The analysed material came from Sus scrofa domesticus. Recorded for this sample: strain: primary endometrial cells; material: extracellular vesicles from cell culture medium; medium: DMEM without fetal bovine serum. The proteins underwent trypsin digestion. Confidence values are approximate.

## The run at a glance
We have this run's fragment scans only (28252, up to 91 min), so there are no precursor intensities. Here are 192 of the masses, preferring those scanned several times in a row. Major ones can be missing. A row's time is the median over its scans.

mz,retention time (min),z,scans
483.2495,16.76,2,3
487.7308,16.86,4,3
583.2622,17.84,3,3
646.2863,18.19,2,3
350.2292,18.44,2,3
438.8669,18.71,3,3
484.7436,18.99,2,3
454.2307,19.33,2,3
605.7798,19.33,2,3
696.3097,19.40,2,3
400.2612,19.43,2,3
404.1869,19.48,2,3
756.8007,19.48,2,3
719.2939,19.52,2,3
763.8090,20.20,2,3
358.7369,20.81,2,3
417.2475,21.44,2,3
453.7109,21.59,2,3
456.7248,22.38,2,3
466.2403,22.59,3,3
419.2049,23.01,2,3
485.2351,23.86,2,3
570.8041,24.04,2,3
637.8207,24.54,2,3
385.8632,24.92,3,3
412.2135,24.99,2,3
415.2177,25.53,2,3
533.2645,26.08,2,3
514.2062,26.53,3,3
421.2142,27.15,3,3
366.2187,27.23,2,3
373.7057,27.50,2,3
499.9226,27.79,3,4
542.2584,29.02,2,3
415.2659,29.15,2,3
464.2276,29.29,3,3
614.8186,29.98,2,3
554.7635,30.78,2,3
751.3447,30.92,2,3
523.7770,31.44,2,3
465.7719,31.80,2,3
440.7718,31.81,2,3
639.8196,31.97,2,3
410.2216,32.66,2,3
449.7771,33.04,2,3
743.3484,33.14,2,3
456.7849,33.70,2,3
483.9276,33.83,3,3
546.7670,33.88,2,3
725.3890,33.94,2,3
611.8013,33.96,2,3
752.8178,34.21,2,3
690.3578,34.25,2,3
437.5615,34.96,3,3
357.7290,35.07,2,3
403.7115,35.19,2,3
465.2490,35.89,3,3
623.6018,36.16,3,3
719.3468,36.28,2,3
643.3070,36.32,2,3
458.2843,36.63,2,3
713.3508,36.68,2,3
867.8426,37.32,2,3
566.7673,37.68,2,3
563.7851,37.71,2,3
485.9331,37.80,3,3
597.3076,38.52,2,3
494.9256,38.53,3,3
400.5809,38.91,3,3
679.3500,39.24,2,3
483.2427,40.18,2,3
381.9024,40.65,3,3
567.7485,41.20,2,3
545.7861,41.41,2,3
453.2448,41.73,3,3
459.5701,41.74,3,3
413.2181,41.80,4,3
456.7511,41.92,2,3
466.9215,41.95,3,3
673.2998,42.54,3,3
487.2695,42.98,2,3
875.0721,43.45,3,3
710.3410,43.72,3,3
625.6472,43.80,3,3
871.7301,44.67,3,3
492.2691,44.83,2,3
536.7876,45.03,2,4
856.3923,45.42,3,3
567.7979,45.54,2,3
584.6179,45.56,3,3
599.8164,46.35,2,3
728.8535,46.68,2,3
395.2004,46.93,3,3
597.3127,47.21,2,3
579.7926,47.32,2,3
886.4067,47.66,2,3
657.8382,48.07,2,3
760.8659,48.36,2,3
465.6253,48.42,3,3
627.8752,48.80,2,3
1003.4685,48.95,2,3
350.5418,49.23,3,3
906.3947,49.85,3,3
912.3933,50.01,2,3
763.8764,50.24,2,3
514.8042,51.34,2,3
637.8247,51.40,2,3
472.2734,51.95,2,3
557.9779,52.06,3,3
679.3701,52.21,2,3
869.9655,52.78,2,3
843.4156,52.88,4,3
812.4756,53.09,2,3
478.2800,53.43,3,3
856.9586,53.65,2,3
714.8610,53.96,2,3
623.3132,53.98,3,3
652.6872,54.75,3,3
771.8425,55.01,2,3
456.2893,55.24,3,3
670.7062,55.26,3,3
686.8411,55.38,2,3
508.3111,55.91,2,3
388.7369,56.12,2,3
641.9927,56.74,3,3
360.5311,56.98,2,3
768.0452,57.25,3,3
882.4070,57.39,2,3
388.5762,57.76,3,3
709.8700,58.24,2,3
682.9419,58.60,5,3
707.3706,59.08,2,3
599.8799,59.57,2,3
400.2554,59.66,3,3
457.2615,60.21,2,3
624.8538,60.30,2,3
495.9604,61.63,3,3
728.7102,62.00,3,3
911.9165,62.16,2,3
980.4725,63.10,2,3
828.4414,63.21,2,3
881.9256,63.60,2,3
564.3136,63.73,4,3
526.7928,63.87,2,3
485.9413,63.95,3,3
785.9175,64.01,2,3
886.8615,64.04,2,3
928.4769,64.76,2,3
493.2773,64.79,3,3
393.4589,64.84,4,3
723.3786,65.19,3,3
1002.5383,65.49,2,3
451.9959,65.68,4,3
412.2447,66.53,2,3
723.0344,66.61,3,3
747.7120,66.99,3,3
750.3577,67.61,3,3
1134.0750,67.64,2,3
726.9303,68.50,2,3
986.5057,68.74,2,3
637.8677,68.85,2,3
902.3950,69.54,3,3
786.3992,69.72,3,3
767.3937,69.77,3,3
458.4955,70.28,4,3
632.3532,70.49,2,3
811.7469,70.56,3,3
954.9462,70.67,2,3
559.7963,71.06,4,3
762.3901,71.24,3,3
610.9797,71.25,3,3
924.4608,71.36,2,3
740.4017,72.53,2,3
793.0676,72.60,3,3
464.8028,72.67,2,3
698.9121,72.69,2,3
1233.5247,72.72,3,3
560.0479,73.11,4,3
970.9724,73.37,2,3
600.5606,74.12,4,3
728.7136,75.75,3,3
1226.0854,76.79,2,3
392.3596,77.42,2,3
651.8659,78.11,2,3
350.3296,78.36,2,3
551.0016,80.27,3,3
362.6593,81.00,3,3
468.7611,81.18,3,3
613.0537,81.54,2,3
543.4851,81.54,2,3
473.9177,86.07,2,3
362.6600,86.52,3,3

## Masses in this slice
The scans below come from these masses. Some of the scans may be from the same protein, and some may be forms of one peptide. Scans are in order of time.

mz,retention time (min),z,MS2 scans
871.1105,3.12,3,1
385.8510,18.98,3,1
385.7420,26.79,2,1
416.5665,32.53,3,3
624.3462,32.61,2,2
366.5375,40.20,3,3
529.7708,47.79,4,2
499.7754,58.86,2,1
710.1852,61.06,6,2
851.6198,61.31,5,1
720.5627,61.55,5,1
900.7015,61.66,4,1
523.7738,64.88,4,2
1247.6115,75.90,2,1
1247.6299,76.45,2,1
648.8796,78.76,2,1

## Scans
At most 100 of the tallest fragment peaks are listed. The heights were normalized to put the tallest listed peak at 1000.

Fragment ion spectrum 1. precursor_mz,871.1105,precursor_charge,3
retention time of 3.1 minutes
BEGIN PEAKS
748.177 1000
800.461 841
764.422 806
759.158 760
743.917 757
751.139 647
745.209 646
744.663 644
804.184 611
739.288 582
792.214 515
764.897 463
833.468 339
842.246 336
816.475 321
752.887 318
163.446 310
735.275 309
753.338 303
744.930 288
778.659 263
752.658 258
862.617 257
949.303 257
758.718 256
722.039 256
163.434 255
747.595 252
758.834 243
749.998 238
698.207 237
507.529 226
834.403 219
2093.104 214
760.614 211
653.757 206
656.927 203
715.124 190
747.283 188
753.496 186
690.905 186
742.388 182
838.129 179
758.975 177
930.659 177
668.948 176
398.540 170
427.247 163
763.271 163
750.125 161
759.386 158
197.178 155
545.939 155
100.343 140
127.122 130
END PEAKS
Assigned peaks: no ion series assigned
Rank 1: unidentified

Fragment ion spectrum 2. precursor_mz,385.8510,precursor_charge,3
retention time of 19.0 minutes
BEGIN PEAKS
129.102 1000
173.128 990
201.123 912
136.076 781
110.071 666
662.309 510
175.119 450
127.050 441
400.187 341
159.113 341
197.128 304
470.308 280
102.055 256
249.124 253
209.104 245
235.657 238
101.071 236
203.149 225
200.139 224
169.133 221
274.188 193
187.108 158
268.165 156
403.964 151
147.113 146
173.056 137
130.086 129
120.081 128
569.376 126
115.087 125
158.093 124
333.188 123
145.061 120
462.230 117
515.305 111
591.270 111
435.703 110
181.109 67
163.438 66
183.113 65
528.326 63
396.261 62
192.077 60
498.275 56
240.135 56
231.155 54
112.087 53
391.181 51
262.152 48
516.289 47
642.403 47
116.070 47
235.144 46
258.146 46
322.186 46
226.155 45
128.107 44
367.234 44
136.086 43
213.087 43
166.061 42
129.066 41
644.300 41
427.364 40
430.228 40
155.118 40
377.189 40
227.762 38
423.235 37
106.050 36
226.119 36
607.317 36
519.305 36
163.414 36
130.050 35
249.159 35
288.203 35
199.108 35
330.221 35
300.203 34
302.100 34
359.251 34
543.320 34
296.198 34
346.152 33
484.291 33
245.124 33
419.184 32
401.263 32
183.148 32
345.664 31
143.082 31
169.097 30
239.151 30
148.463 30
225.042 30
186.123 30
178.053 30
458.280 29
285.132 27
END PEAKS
Assigned peaks: 175.119 y1 +R, 262.152 y2 +S, 333.188 y3 +A, 462.230 y4 +E, 591.270 y5 +E, 662.309 y6 +A, 400.187 y7++ +H, 435.703 y8++ +A, 173.056 b2 +GD, 158.093 y1-NH3, 245.124 y2-NH3, 644.300 y6-H2O, 391.181 y7-H2O++, 145.061 a2, 258.146 a3, 322.186 LAH internal, 102.055 imm(E), 110.071 imm(H), 112.087 imm(R-NH3)
Rank 1: GDLAHAEEASR (very strong, 99%)
From: Proline rich transmembrane protein 1B (PRRT1B, A0A4X1T7X4)

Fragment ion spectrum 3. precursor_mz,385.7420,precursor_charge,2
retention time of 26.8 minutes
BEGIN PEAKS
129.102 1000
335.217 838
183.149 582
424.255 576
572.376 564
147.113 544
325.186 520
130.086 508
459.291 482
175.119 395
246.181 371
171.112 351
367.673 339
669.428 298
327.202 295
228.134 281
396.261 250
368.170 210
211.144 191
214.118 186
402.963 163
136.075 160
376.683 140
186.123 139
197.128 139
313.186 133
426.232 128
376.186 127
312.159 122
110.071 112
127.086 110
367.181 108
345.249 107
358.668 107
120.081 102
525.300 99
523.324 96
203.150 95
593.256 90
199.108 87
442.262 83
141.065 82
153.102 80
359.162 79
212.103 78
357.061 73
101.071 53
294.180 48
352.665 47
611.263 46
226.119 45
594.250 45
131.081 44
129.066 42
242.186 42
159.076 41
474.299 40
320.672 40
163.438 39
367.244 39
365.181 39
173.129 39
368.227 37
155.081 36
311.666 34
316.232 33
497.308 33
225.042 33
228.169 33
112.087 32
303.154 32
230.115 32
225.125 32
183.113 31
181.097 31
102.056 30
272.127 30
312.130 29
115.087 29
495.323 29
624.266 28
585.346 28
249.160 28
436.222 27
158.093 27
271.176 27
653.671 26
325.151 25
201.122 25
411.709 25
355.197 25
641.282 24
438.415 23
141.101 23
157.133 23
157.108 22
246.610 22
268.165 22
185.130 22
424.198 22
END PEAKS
Assigned peaks: 147.113 y1 +K, 246.181 y2 +V, 345.249 y3 +V, 459.291 y4 +N, 572.376 y5 +I, 669.428 y6 +P, 335.217 y6++, 199.108 b2 +TP, 426.232 b4 +IN, 525.300 b5 +V, 129.102 y1-H2O, 130.086 y1-NH3, 228.169 y2-H2O, 442.262 y4-NH3, 181.097 b2-H2O, 294.180 b3-H2O, 171.112 a2, 497.308 a5, 313.186 NVV internal, 325.186 PIN internal, 327.202 INV internal, 424.255 PINV internal, 523.324 PINVV internal
Rank 1: TPINVVK (very strong, 99%)
From: Gelsolin (GSN, P20305)

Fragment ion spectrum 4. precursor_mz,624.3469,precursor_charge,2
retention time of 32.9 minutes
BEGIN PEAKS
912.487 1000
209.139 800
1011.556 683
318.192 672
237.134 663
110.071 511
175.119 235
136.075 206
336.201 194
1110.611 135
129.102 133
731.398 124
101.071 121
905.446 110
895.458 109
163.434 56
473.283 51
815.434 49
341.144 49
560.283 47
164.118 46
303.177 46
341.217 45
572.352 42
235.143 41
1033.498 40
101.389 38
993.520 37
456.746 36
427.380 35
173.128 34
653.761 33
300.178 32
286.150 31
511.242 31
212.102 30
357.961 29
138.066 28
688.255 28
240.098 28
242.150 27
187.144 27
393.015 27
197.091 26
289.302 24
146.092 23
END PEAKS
Assigned peaks: 175.119 y1 +R, 303.177 y2 +Q, 473.283 y4 +AV, 572.352 y5 +V, 815.434 y7 +NE, 912.487 y8 +P, 456.746 y8++, 1011.556 y9 +V, 237.134 b2 +HV, 336.201 b3 +V, 286.150 y2-NH3, 895.458 y8-NH3, 318.192 b3-H2O, 209.139 a2, 212.102 PN internal, 341.144 PNE internal, 101.071 imm(Q), 110.071 imm(H)
Rank 1: HVVPNEVAVQR (very strong, 99%)
From: Gelsolin (GSN, P20305)

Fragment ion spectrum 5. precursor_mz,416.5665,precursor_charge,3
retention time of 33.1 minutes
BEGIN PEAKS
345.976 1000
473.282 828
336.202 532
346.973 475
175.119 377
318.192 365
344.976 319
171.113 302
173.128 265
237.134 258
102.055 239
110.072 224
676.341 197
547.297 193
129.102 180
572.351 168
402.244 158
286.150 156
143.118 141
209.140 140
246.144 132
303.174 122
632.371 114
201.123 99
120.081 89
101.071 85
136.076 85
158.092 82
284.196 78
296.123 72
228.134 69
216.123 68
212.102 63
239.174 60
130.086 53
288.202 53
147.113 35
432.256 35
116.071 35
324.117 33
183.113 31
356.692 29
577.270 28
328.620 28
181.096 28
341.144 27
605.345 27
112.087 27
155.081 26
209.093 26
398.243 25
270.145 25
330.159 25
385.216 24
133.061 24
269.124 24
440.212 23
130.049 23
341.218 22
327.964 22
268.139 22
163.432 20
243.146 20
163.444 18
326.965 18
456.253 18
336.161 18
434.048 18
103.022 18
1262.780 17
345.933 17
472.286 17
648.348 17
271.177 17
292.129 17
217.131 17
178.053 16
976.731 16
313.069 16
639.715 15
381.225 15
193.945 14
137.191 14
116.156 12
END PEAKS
The same neutral mass as scan 4, in a different charge state and at about the same time. Shared peaks include that scan's b2, b3, y1, y2, y4 and y5.
Assigned peaks: 175.119 y1 +R, 303.174 y2 +Q, 402.244 y3 +V, 473.282 y4 +A, 572.351 y5 +V, 237.134 b2 +HV, 336.202 b3 +V, 217.131 b4++ +P, 547.297 b5 +N, 676.341 b6 +E, 158.092 y1-NH3, 286.150 y2-NH3, 385.216 y3-NH3, 456.253 y4-NH3, 318.192 b3-H2O, 330.159 b6-NH3++, 209.140 a2, 648.348 a6, 143.118 VA-CO internal, 171.113 VA internal, 212.102 PN internal, 228.134 VQ internal, 341.144 PNE internal, 440.212 VPNE internal, 101.071 imm(Q), 102.055 imm(E), 110.072 imm(H), 112.087 imm(R-NH3)
Rank 1: HVVPNEVAVQR (very strong, 99%)
From: Gelsolin (GSN, P20305)

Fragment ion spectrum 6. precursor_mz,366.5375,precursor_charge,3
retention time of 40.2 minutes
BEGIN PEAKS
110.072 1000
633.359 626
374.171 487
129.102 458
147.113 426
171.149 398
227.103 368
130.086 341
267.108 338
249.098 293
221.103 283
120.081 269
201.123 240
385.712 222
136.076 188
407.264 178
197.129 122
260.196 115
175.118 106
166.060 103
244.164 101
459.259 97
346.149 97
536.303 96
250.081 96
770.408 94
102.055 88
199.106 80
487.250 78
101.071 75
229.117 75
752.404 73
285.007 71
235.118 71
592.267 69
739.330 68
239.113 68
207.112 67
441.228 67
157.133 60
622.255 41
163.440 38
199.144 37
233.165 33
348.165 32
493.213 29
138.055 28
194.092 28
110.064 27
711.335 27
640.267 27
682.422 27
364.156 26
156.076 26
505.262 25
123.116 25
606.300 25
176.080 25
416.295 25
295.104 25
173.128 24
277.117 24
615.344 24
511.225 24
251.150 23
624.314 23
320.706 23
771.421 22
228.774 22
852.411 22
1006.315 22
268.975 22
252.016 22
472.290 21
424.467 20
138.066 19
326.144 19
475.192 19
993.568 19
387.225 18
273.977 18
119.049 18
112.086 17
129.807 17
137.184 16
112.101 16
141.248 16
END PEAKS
Assigned peaks: 147.113 y1 +K, 260.196 y2 +L, 407.264 y3 +F, 536.303 y4 +E, 633.359 y5 +P, 385.712 y6++ +H, 199.144 b2 +VV, 129.102 y1-H2O, 130.086 y1-NH3, 615.344 y5-H2O, 752.404 y6-H2O, 441.228 y7-H2O++, 171.149 a2, 199.106 PE-CO internal, 201.123 VE-CO internal, 227.103 PE internal, 229.117 VE internal, 235.118 HP internal, 239.113 EH-CO internal, 249.098 EH-H2O internal, 267.108 EH internal, 277.117 EF internal, 374.171 PEF internal, 487.250 PEFL internal, 511.225 HPEF internal, 102.055 imm(E), 110.072 imm(H), 120.081 imm(F)
Rank 1: VVEHPEFLK (very strong, 99%)
From: Gelsolin (GSN, P20305)

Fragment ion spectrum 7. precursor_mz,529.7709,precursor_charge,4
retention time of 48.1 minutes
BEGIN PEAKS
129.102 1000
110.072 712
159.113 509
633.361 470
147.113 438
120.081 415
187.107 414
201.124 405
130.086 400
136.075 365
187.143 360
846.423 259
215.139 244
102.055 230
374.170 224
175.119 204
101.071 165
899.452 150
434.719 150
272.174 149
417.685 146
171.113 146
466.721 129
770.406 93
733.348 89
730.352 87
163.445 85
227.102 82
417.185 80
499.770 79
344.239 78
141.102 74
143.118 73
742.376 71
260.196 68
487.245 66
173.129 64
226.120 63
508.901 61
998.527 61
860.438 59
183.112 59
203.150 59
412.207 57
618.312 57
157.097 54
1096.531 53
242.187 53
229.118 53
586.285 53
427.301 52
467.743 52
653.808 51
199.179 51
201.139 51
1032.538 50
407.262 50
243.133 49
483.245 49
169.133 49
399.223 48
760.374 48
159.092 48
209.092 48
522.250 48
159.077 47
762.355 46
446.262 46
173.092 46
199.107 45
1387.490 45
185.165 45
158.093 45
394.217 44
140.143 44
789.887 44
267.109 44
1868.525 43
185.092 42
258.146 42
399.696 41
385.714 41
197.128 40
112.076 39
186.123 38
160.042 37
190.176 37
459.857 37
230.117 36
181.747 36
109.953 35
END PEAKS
Against scan 6, the neutral mass is about 1018.46 Da heavier. Recurring here: scan 6's y1, y2, y3, y5 and y6++.
Assigned peaks: 147.113 y1 +K, 260.196 y2 +L, 407.262 y3 +F, 633.361 y5 +PE, 770.406 y6 +H, 385.714 y6++, 899.452 y7 +E, 998.527 y8 +V, 499.770 y8++, 483.245 y16++++, 187.107 b2 +VS, 129.102 y1-H2O, 130.086 y1-NH3, 242.187 y2-H2O, 733.348 b13-H2O++, 159.113 a2, 374.170 PEF internal, 102.055 imm(E), 110.072 imm(H), 120.081 imm(F)
Rank 1: VSPM[+15.9949]RPSTM[+15.9949]VVEHPEFLK (strong, 90%)
From: Gelsolin (GSN, P20305)

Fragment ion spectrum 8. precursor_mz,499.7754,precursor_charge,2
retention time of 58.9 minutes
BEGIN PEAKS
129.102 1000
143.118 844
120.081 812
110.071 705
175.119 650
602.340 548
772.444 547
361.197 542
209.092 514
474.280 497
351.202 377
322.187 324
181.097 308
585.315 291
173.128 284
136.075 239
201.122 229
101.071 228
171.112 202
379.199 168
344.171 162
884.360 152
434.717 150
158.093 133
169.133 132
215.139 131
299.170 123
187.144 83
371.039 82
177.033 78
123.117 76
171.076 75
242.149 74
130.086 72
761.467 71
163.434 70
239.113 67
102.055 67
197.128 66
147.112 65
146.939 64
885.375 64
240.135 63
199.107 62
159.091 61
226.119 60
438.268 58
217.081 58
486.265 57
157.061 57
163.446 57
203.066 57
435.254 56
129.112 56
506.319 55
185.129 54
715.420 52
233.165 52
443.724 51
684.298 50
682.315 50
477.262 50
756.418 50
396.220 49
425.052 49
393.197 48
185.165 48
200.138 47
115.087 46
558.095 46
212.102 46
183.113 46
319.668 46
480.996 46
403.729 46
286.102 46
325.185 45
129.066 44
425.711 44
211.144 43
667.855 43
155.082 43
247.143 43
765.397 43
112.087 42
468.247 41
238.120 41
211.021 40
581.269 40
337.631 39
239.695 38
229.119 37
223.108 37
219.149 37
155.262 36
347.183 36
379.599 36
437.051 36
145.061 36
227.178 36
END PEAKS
Assigned peaks: 175.119 y1 +R, 361.197 y2 +W, 474.280 y3 +I, 602.340 y4 +Q, 715.420 y5 +L, 772.444 y6 +G, 435.254 y7++ +P, 158.093 y1-NH3, 344.171 y2-NH3, 585.315 y4-NH3, 209.092 b2-H2O, 379.199 b4-H2O, 102.055 a1, 199.107 a2, 299.170 GLQ internal, 396.220 PGLQ internal, 101.071 imm(Q), 112.087 imm(R-NH3), 129.112 imm(R), 159.091 imm(W)
Rank 1: EPGLQIWR (very strong, 99%)
From: Gelsolin (GSN, P20305)

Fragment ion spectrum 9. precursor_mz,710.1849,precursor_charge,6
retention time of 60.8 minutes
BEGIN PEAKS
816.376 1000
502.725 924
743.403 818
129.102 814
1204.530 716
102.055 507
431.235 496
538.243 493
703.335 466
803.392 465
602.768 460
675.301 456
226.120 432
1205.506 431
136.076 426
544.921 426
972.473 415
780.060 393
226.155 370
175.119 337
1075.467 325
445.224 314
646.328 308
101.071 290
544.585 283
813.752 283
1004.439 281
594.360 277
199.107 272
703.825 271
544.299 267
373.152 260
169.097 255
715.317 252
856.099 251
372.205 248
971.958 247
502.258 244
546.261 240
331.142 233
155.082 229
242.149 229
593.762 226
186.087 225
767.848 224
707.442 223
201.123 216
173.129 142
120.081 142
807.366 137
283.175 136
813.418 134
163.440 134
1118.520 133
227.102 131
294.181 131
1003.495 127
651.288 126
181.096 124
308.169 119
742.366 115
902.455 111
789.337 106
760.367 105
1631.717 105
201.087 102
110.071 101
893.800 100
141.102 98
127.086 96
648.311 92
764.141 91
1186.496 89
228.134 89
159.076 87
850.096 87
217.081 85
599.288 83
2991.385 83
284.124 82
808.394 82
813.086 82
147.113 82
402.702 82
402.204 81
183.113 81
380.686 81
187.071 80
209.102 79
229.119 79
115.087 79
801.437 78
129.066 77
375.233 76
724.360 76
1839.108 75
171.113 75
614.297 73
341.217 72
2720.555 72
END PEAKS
Assigned peaks: 175.119 y1 +R, 431.235 y4 +AAN, 546.261 y5 +D, 675.301 y6 +E, 803.392 y7 +K, 402.204 y7++, 902.455 y8 +V, 1003.495 y9 +T, 502.258 y9++, 1118.520 y10 +D, 703.335 y13++ +GTE, 767.848 y14++ +E, 1631.717 y15 +P, 816.376 y15++, 544.585 y15+++, 971.958 y18++ +PTL, 648.311 y18+++, 742.366 y21+++ +GPK, 780.060 y22+++ +L, 813.086 y23+++ +V, 209.102 b2 +AH, 308.169 b3 +V, 445.224 b4 +H, 544.299 b5 +V, 760.367 b7 +SE, 380.686 b7++, 1004.439 b9 +ED, 502.725 b9++, 1075.467 b10 +A, 538.243 b10++, 1204.530 b11 +E, 602.768 b11++, 651.288 b12++ +P, 715.317 b14++ +AG, 807.366 y15-H2O++, 1186.496 b11-H2O, 593.762 b11-H2O++, 127.086 GP-CO internal, 129.066 AG internal, 141.102 PA-CO internal, 155.082 GP internal, 159.076 GT internal, 169.097 PA internal, 171.113 LG internal, 173.129 TV-CO internal, 181.096 PT-H2O internal, 183.113 TV-H2O internal, 186.087 AN internal, 187.071 DA internal, 199.107 PT internal, 201.087 AE internal, 201.123 TV internal, 217.081 SE internal, 226.120 PAG internal, 226.155 PK internal, 227.102 EP internal, 228.134 QV internal, 242.149 LQ internal, 283.175 GPK internal, 284.124 PEG internal, 341.217 LQV internal, 373.152 PAGM[+15.9949] internal, 614.297 PAGM[+15.9949]LQ internal, 101.071 imm(Q), 102.055 imm(E), 110.071 imm(H), 402.702 y7++ M+1, 544.921 y15+++ M+1, 813.418 y23+++ M+1, 813.752 y23+++ M+2
Rank 1: AHVHVSEEDAEPAGM[+15.9949]LQVLGPKPTLPEGTEDTVKEDAANR via the M+2 peak (strong, 95%)
From: Gelsolin (GSN, P20305)

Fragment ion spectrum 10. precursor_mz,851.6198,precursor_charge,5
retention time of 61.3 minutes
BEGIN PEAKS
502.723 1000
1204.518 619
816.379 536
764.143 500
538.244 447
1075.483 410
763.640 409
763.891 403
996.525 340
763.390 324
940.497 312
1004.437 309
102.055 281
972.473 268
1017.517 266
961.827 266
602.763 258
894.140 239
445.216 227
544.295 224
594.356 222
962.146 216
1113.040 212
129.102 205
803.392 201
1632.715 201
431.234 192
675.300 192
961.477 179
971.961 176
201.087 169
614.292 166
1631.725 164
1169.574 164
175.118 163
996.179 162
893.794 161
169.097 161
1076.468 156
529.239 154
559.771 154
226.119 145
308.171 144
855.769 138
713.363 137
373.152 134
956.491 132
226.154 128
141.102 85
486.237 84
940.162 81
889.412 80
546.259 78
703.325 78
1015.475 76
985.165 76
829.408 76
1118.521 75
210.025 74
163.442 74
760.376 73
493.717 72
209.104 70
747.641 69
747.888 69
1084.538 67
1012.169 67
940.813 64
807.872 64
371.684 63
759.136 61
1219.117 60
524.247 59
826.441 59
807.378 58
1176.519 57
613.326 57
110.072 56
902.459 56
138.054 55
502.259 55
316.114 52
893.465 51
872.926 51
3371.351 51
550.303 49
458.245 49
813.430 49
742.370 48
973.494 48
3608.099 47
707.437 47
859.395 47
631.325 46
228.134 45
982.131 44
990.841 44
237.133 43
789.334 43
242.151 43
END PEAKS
Assigned peaks: 175.118 y1 +R, 431.234 y4 +AAN, 546.259 y5 +D, 675.300 y6 +E, 803.392 y7 +K, 902.459 y8 +V, 502.259 y9++ +T, 1118.521 y10 +D, 559.771 y10++, 703.325 y13++ +GTE, 1631.725 y15 +PE, 816.379 y15++, 872.926 y16++ +L, 971.961 y18++ +PT, 1084.538 y20++ +PK, 1113.040 y21++ +G, 742.370 y21+++, 1169.574 y22++ +L, 1219.117 y23++ +V, 855.769 y24+++ +Q, 893.465 y25+++ +L, 961.477 y27+++ +GM[+15.9949], 985.165 y28+++ +A, 1017.517 y29+++ +P, 209.104 b2 +AH, 308.171 b3 +V, 544.295 b5 +HV, 631.325 b6 +S, 760.376 b7 +E, 889.412 b8 +E, 445.216 b8++, 1004.437 b9 +D, 502.723 b9++, 1075.483 b10 +A, 538.244 b10++, 1204.518 b11 +E, 602.763 b11++, 1015.475 b19++, 529.239 y5-NH3, 807.378 y15-H2O++, 807.872 y15-NH3++, 613.326 b6-H2O, 371.684 b7-H2O++, 493.717 b9-H2O++, 1176.519 a11, 141.102 PA-CO internal, 169.097 PA internal, 201.087 AE internal, 226.119 PAG internal, 226.154 PK internal, 228.134 QV internal, 237.133 HV internal, 242.151 LQ internal, 316.114 EDA internal, 373.152 PAGM[+15.9949] internal, 486.237 PAGM[+15.9949]L internal, 614.292 PAGM[+15.9949]LQ internal, 102.055 imm(E), 110.072 imm(H), 1632.715 y15 M+1
Rank 1: AHVHVSEEDAEPAGM[+15.9949]LQVLGPKPTLPEGTEDTVKEDAANR (very strong, 99%)
From: Gelsolin (GSN, P20305)

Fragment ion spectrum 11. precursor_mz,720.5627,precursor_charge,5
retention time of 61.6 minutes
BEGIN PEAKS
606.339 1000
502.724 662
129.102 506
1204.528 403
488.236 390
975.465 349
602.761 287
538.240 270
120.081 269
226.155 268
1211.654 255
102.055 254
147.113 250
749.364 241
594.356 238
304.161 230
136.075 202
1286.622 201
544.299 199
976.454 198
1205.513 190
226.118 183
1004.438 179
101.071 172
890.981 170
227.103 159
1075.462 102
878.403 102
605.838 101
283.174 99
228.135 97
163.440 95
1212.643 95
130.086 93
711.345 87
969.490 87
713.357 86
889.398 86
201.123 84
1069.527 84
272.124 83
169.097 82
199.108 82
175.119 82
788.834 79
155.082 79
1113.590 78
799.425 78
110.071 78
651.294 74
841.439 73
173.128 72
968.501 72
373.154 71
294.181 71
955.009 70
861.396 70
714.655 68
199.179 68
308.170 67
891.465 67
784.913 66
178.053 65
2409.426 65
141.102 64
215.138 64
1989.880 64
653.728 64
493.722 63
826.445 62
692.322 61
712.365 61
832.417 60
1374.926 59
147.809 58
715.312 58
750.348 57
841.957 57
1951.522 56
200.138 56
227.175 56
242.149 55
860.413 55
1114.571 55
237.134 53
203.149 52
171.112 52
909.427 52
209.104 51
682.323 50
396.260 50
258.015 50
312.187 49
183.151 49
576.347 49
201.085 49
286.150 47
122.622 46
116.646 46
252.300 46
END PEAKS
Assigned peaks: 147.113 y1 +K, 749.364 y7, 878.403 y8 +E, 975.465 y9 +P, 488.236 y9++, 1286.622 y12 +PTL, 784.913 y15++ +GPK, 841.439 y16++ +L, 890.981 y17++ +V, 955.009 y18++ +Q, 1113.590 y21++ +GM[+15.9949]L, 209.104 b2 +AH, 308.170 b3 +V, 544.299 b5 +HV, 1004.438 b9, 502.724 b9++, 1075.462 b10 +A, 538.240 b10++, 1204.528 b11 +E, 602.761 b11++, 651.294 b12++ +P, 715.312 b14++ +AG, 788.834 b15++ +M[+15.9949], 909.427 b17++ +LQ, 969.490 b28+++, 129.102 y1-H2O, 130.086 y1-NH3, 860.413 y8-H2O, 861.396 y8-NH3, 493.722 b9-H2O++, 226.118 PAG internal, 283.174 GPK internal, 373.154 PAGM[+15.9949] internal, 396.260 LGPK internal, 101.071 imm(Q), 102.055 imm(E), 110.071 imm(H)
Rank 1: AHVHVSEEDAEPAGM[+15.9949]LQVLGPKPTLPEGTEDTVK via the M+1 peak (very strong, 99%)
From: Gelsolin (GSN, P20305)

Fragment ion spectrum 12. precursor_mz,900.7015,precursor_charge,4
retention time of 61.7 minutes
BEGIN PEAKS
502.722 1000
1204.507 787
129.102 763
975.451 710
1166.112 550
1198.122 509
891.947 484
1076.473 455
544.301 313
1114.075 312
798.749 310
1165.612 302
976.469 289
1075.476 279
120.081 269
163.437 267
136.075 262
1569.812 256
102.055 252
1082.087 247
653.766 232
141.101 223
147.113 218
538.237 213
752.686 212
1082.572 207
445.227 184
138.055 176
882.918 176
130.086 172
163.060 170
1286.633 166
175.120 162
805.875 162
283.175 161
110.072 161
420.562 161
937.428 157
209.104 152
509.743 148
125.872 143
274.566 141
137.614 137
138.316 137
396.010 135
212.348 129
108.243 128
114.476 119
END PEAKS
Assigned peaks: 147.113 y1 +K, 975.451 y9, 1286.633 y12 +PTL, 798.749 y23+++, 209.104 b2 +AH, 445.227 b4 +VH, 544.301 b5 +V, 502.722 b9++, 1075.476 b10 +A, 538.237 b10++, 1204.507 b11 +E, 129.102 y1-H2O, 130.086 y1-NH3, 283.175 GPK internal, 102.055 imm(E), 110.072 imm(H), 1076.473 b10 M+1
Rank 1: AHVHVSEEDAEPAGM[+15.9949]LQVLGPKPTLPEGTEDTVK via the M+2 peak (weak, 50%); or AHVHVSEEDAEPAGM[+15.9949]LQ[+0.9840]VLGPKPTLPEGTEDTVK via the M+1 peak (weak, 40%)
From: Gelsolin (GSN, P20305)

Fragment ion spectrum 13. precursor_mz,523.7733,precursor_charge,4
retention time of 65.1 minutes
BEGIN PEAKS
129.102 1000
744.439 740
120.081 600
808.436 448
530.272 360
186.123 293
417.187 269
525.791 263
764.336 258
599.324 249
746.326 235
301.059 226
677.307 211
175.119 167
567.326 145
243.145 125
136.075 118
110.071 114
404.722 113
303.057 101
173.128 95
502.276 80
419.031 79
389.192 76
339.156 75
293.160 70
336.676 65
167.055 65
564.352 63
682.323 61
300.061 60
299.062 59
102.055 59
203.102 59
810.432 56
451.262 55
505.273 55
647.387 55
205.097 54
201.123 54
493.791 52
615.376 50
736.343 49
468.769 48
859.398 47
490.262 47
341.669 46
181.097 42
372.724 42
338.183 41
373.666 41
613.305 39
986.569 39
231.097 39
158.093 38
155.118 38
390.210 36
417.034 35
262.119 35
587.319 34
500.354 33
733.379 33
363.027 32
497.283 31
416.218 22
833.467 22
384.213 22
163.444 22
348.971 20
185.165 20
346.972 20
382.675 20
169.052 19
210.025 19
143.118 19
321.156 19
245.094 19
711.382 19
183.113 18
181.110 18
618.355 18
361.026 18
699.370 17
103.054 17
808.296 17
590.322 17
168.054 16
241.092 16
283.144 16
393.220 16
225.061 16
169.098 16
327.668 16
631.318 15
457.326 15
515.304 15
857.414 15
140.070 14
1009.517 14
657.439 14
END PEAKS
Assigned peaks: 175.119 y1 +R, 338.183 y2 +Y, 451.262 y3 +I, 564.352 y4 +I, 711.382 y5 +M[+15.9949], 808.436 y6 +P, 404.722 y6++, 468.769 y7++ +K, 497.283 y8++ +G, 525.791 y9++ +G, 599.324 y10++ +F, 158.093 y1-NH3, 321.156 y2-NH3, 647.387 y5-CH4SO, 744.439 y6-CH4SO, 372.724 y6-CH4SO++, 986.569 y9-CH4SO, 493.791 y9-CH4SO++, 567.326 y10-CH4SO++, 417.187 b4-H2O, 530.272 b5-H2O, 631.318 b6-CH4SO, 677.307 b6-H2O, 339.156 b6-H2O++, 764.336 b7-H2O, 382.675 b7-H2O++, 102.055 a1, 169.098 PA internal, 173.128 SL-CO internal, 183.113 SL-H2O internal, 186.123 GK internal, 201.123 SL internal, 205.097 FG internal, 243.145 GGK internal, 245.094 PM[+15.9949] internal, 262.119 FGG internal, 390.210 FGGK internal, 110.071 imm(H), 120.081 imm(F), 136.075 imm(Y)
Rank 1: EPAHLM[+15.9949]SLFGGKPM[+15.9949]IIYR (very strong, 99%)
From: Gelsolin (GSN, P20305)

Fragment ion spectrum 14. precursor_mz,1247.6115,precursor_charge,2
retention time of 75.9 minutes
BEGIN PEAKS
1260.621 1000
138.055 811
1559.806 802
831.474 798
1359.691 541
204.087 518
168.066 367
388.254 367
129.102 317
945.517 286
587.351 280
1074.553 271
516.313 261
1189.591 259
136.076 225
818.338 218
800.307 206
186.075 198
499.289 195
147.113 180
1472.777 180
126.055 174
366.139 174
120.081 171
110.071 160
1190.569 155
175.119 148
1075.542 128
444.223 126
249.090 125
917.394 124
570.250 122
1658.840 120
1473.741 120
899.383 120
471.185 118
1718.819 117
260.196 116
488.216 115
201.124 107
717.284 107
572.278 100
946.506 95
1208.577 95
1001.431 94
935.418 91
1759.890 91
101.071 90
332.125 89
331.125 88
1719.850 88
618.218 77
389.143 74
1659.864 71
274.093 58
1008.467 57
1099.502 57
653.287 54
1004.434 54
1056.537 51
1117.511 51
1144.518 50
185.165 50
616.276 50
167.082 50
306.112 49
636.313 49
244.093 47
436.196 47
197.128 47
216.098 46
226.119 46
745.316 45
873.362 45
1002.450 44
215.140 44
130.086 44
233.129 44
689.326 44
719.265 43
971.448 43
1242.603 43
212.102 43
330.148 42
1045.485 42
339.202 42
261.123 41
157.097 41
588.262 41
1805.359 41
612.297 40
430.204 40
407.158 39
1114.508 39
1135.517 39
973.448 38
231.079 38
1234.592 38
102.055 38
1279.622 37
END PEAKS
Assigned peaks: 147.113 y1 +K, 260.196 y2 +L, 388.254 y4 +GA, 516.313 y5 +Q, 587.351 y6 +A, 831.474 y8 +PF, 945.517 y9 +N, 1074.553 y10 +E, 1189.591 y11 +D, 1260.621 y12 +A, 1359.691 y13 +V, 1472.777 y14 +L, 1559.806 y15 +S, 588.262 b7, 935.418 b10 +M[+15.9949]TV, 1135.517 b12 +SL, 1234.592 b13 +V, 129.102 y1-H2O, 130.086 y1-NH3, 499.289 y5-NH3, 1056.537 y10-H2O, 1242.603 y12-H2O, 570.250 b7-H2O, 717.284 b8-H2O, 818.338 b9-H2O, 917.394 b10-H2O, 1004.434 b11-H2O, 1117.511 b12-H2O, 201.124 TV internal, 212.102 NP internal, 216.098 EN-CO internal, 231.079 TM[+15.9949]-H2O internal, 244.093 EN internal, 249.090 TM[+15.9949] internal, 306.112 GTM[+15.9949] internal, 331.125 SN[+0.9840]GA internal, 407.158 GTM[+15.9949]T internal, 444.223 PFAQ internal, 488.216 ENPF internal, 572.278 PFAQGA internal, 101.071 imm(Q), 102.055 imm(E), 120.081 imm(F)
Rank 1: VSN[+0.9840]GAGTM[+15.9949]TVSLVADENPFAQGALK (strong, 90%)
From: Gelsolin (GSN, P20305)

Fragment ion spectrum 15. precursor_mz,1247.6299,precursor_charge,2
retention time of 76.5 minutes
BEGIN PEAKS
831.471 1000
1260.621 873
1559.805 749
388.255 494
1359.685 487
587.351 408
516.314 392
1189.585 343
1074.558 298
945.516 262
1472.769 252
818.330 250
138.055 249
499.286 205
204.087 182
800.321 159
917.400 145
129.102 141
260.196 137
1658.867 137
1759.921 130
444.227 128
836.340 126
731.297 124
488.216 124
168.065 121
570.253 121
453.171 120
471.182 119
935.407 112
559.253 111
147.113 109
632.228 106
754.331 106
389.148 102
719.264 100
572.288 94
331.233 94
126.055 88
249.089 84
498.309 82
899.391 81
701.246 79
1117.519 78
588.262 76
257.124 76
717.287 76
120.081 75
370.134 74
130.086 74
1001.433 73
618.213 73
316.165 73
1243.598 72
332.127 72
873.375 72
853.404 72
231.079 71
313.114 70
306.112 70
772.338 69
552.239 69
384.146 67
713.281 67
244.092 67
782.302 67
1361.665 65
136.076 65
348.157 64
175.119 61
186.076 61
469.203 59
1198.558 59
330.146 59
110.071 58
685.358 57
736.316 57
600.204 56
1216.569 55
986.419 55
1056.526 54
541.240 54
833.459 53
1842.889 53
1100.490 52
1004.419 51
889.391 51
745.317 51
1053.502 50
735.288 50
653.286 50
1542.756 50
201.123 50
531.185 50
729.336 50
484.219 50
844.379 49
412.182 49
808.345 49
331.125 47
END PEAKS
The same precursor as scan 14. Shared peaks include that scan's y8, y9, y10, y11, y12, y13, y14 and y15.
Assigned peaks: 147.113 y1 +K, 260.196 y2 +L, 331.233 y3 +A, 388.255 y4 +G, 516.314 y5 +Q, 587.351 y6 +A, 831.471 y8 +PF, 945.516 y9 +N, 1074.558 y10 +E, 1189.585 y11 +D, 1260.621 y12 +A, 1359.685 y13 +V, 1472.769 y14 +L, 1559.805 y15 +S, 1658.867 y16 +V, 1759.921 y17 +T, 588.262 b7, 836.340 b9 +M[+15.9949]T, 935.407 b10 +V, 129.102 y1-H2O, 130.086 y1-NH3, 499.286 y5-NH3, 1243.598 y12-NH3, 412.182 b5-H2O, 469.203 b6-H2O, 570.253 b7-H2O, 717.287 b8-H2O, 818.330 b9-H2O, 917.400 b10-H2O, 1117.519 b12-H2O, 808.345 a9, 201.123 TV internal, 231.079 TM[+15.9949]-H2O internal, 244.092 EN internal, 249.089 TM[+15.9949] internal, 257.124 AQG internal, 306.112 GTM[+15.9949] internal, 316.165 PFA internal, 330.146 M[+15.9949]TV-H2O internal, 331.125 SN[+0.9840]GA internal, 348.157 M[+15.9949]TV internal, 444.227 PFAQ internal, 488.216 ENPF internal, 120.081 imm(F)
Rank 1: VSN[+0.9840]GAGTM[+15.9949]TVSLVADENPFAQGALK (strong, 90%)
From: Gelsolin (GSN, P20305)

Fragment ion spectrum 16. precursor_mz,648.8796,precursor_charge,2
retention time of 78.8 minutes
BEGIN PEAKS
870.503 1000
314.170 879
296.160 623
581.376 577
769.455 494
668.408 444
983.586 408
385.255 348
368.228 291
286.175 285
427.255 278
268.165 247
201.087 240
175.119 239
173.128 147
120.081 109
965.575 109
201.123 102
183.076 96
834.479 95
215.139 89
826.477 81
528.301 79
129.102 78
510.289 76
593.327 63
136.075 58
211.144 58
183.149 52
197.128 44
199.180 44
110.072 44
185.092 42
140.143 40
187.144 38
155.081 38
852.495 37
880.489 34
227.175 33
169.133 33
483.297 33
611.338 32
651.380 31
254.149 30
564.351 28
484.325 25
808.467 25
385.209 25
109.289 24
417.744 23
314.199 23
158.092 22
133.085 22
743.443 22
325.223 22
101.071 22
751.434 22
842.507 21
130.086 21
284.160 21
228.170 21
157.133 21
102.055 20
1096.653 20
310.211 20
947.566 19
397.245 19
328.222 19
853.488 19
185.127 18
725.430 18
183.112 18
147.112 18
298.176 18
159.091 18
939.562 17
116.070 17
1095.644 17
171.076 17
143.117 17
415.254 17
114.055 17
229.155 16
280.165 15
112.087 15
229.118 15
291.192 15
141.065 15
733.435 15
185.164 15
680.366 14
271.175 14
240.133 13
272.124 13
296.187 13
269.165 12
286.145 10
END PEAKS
Assigned peaks: 175.119 y1 +R, 385.255 y3 +PI, 484.325 y4 +V, 581.376 y5 +P, 668.408 y6 +S, 769.455 y7 +T, 870.503 y8 +T, 983.586 y9 +L, 114.055 b1 +[+42.0106]-A, 201.087 b2 +S, 314.170 b3 +L, 427.255 b4 +L, 528.301 b5 +T, 158.092 y1-NH3, 271.175 y2-NH3, 368.228 y3-NH3, 564.351 y5-NH3, 651.380 y6-NH3, 852.495 y8-H2O, 965.575 y9-H2O, 183.076 b2-H2O, 296.160 b3-H2O, 510.289 b5-H2O, 611.338 b6-H2O, 286.175 a3, 169.133 PV-CO internal, 183.149 PI-CO internal, 185.092 SP internal, 187.144 LT-CO internal, 197.128 PV internal, 199.180 LL-CO internal, 211.144 PI internal, 215.139 LT internal, 227.175 LL internal, 284.160 SPV internal, 310.211 VPI internal, 328.222 LLT internal, 385.209 TSPV internal, 415.254 SLLT internal, 112.087 imm(R-NH3)
Rank 1: [+42.0106]-ASLLTTSPVPIR (very strong, 99%)
From: Ethylmalonyl-CoA decarboxylase (ECHDC1, A0A4X1UC77)
Likely interfering peptide: SLPGVVVQLLDR [z=2] - 201.123 b2, 298.176 b3, 743.443 y6, 842.507 y7, 1095.644 y10

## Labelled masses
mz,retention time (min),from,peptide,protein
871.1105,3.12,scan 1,unlabelled,-
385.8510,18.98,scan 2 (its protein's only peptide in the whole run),GDLAHAEEASR,PRRT1B (rests on one peptide)
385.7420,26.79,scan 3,TPINVVK,GSN
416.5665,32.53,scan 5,HVVPNEVAVQR,GSN
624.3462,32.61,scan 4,HVVPNEVAVQR,GSN
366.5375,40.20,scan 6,VVEHPEFLK,GSN
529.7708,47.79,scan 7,VSPM[+15.9949]RPSTM[+15.9949]VVEHPEFLK,GSN
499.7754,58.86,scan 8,EPGLQIWR,GSN
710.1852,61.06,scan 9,AHVHVSEEDAEPAGM[+15.9949]LQVLGPKPTLPEGTEDTVKEDAANR via the M+2 peak,GSN
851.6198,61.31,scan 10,AHVHVSEEDAEPAGM[+15.9949]LQVLGPKPTLPEGTEDTVKEDAANR,GSN
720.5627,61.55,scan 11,AHVHVSEEDAEPAGM[+15.9949]LQVLGPKPTLPEGTEDTVK via the M+1 peak,GSN
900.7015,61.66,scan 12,AHVHVSEEDAEPAGM[+15.9949]LQVLGPKPTLPEGTEDTVK via the M+2 peak (uncertain),GSN
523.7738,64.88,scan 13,EPAHLM[+15.9949]SLFGGKPM[+15.9949]IIYR,GSN
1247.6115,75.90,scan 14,VSN[+0.9840]GAGTM[+15.9949]TVSLVADENPFAQGALK,GSN
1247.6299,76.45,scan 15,VSN[+0.9840]GAGTM[+15.9949]TVSLVADENPFAQGALK,GSN
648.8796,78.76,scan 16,[+42.0106]-ASLLTTSPVPIR,ECHDC1

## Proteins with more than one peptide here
- Scans 3, 4, 5, 6, 7, 8, 9, 10, 11, 12, 13, 14 and 15: 9 peptides of Gelsolin (GSN, P20305). These scans cover residues 34-51, 55-62, 168-178, 246-285, 293-317, 521-538 and 732-738 of its 772 residues.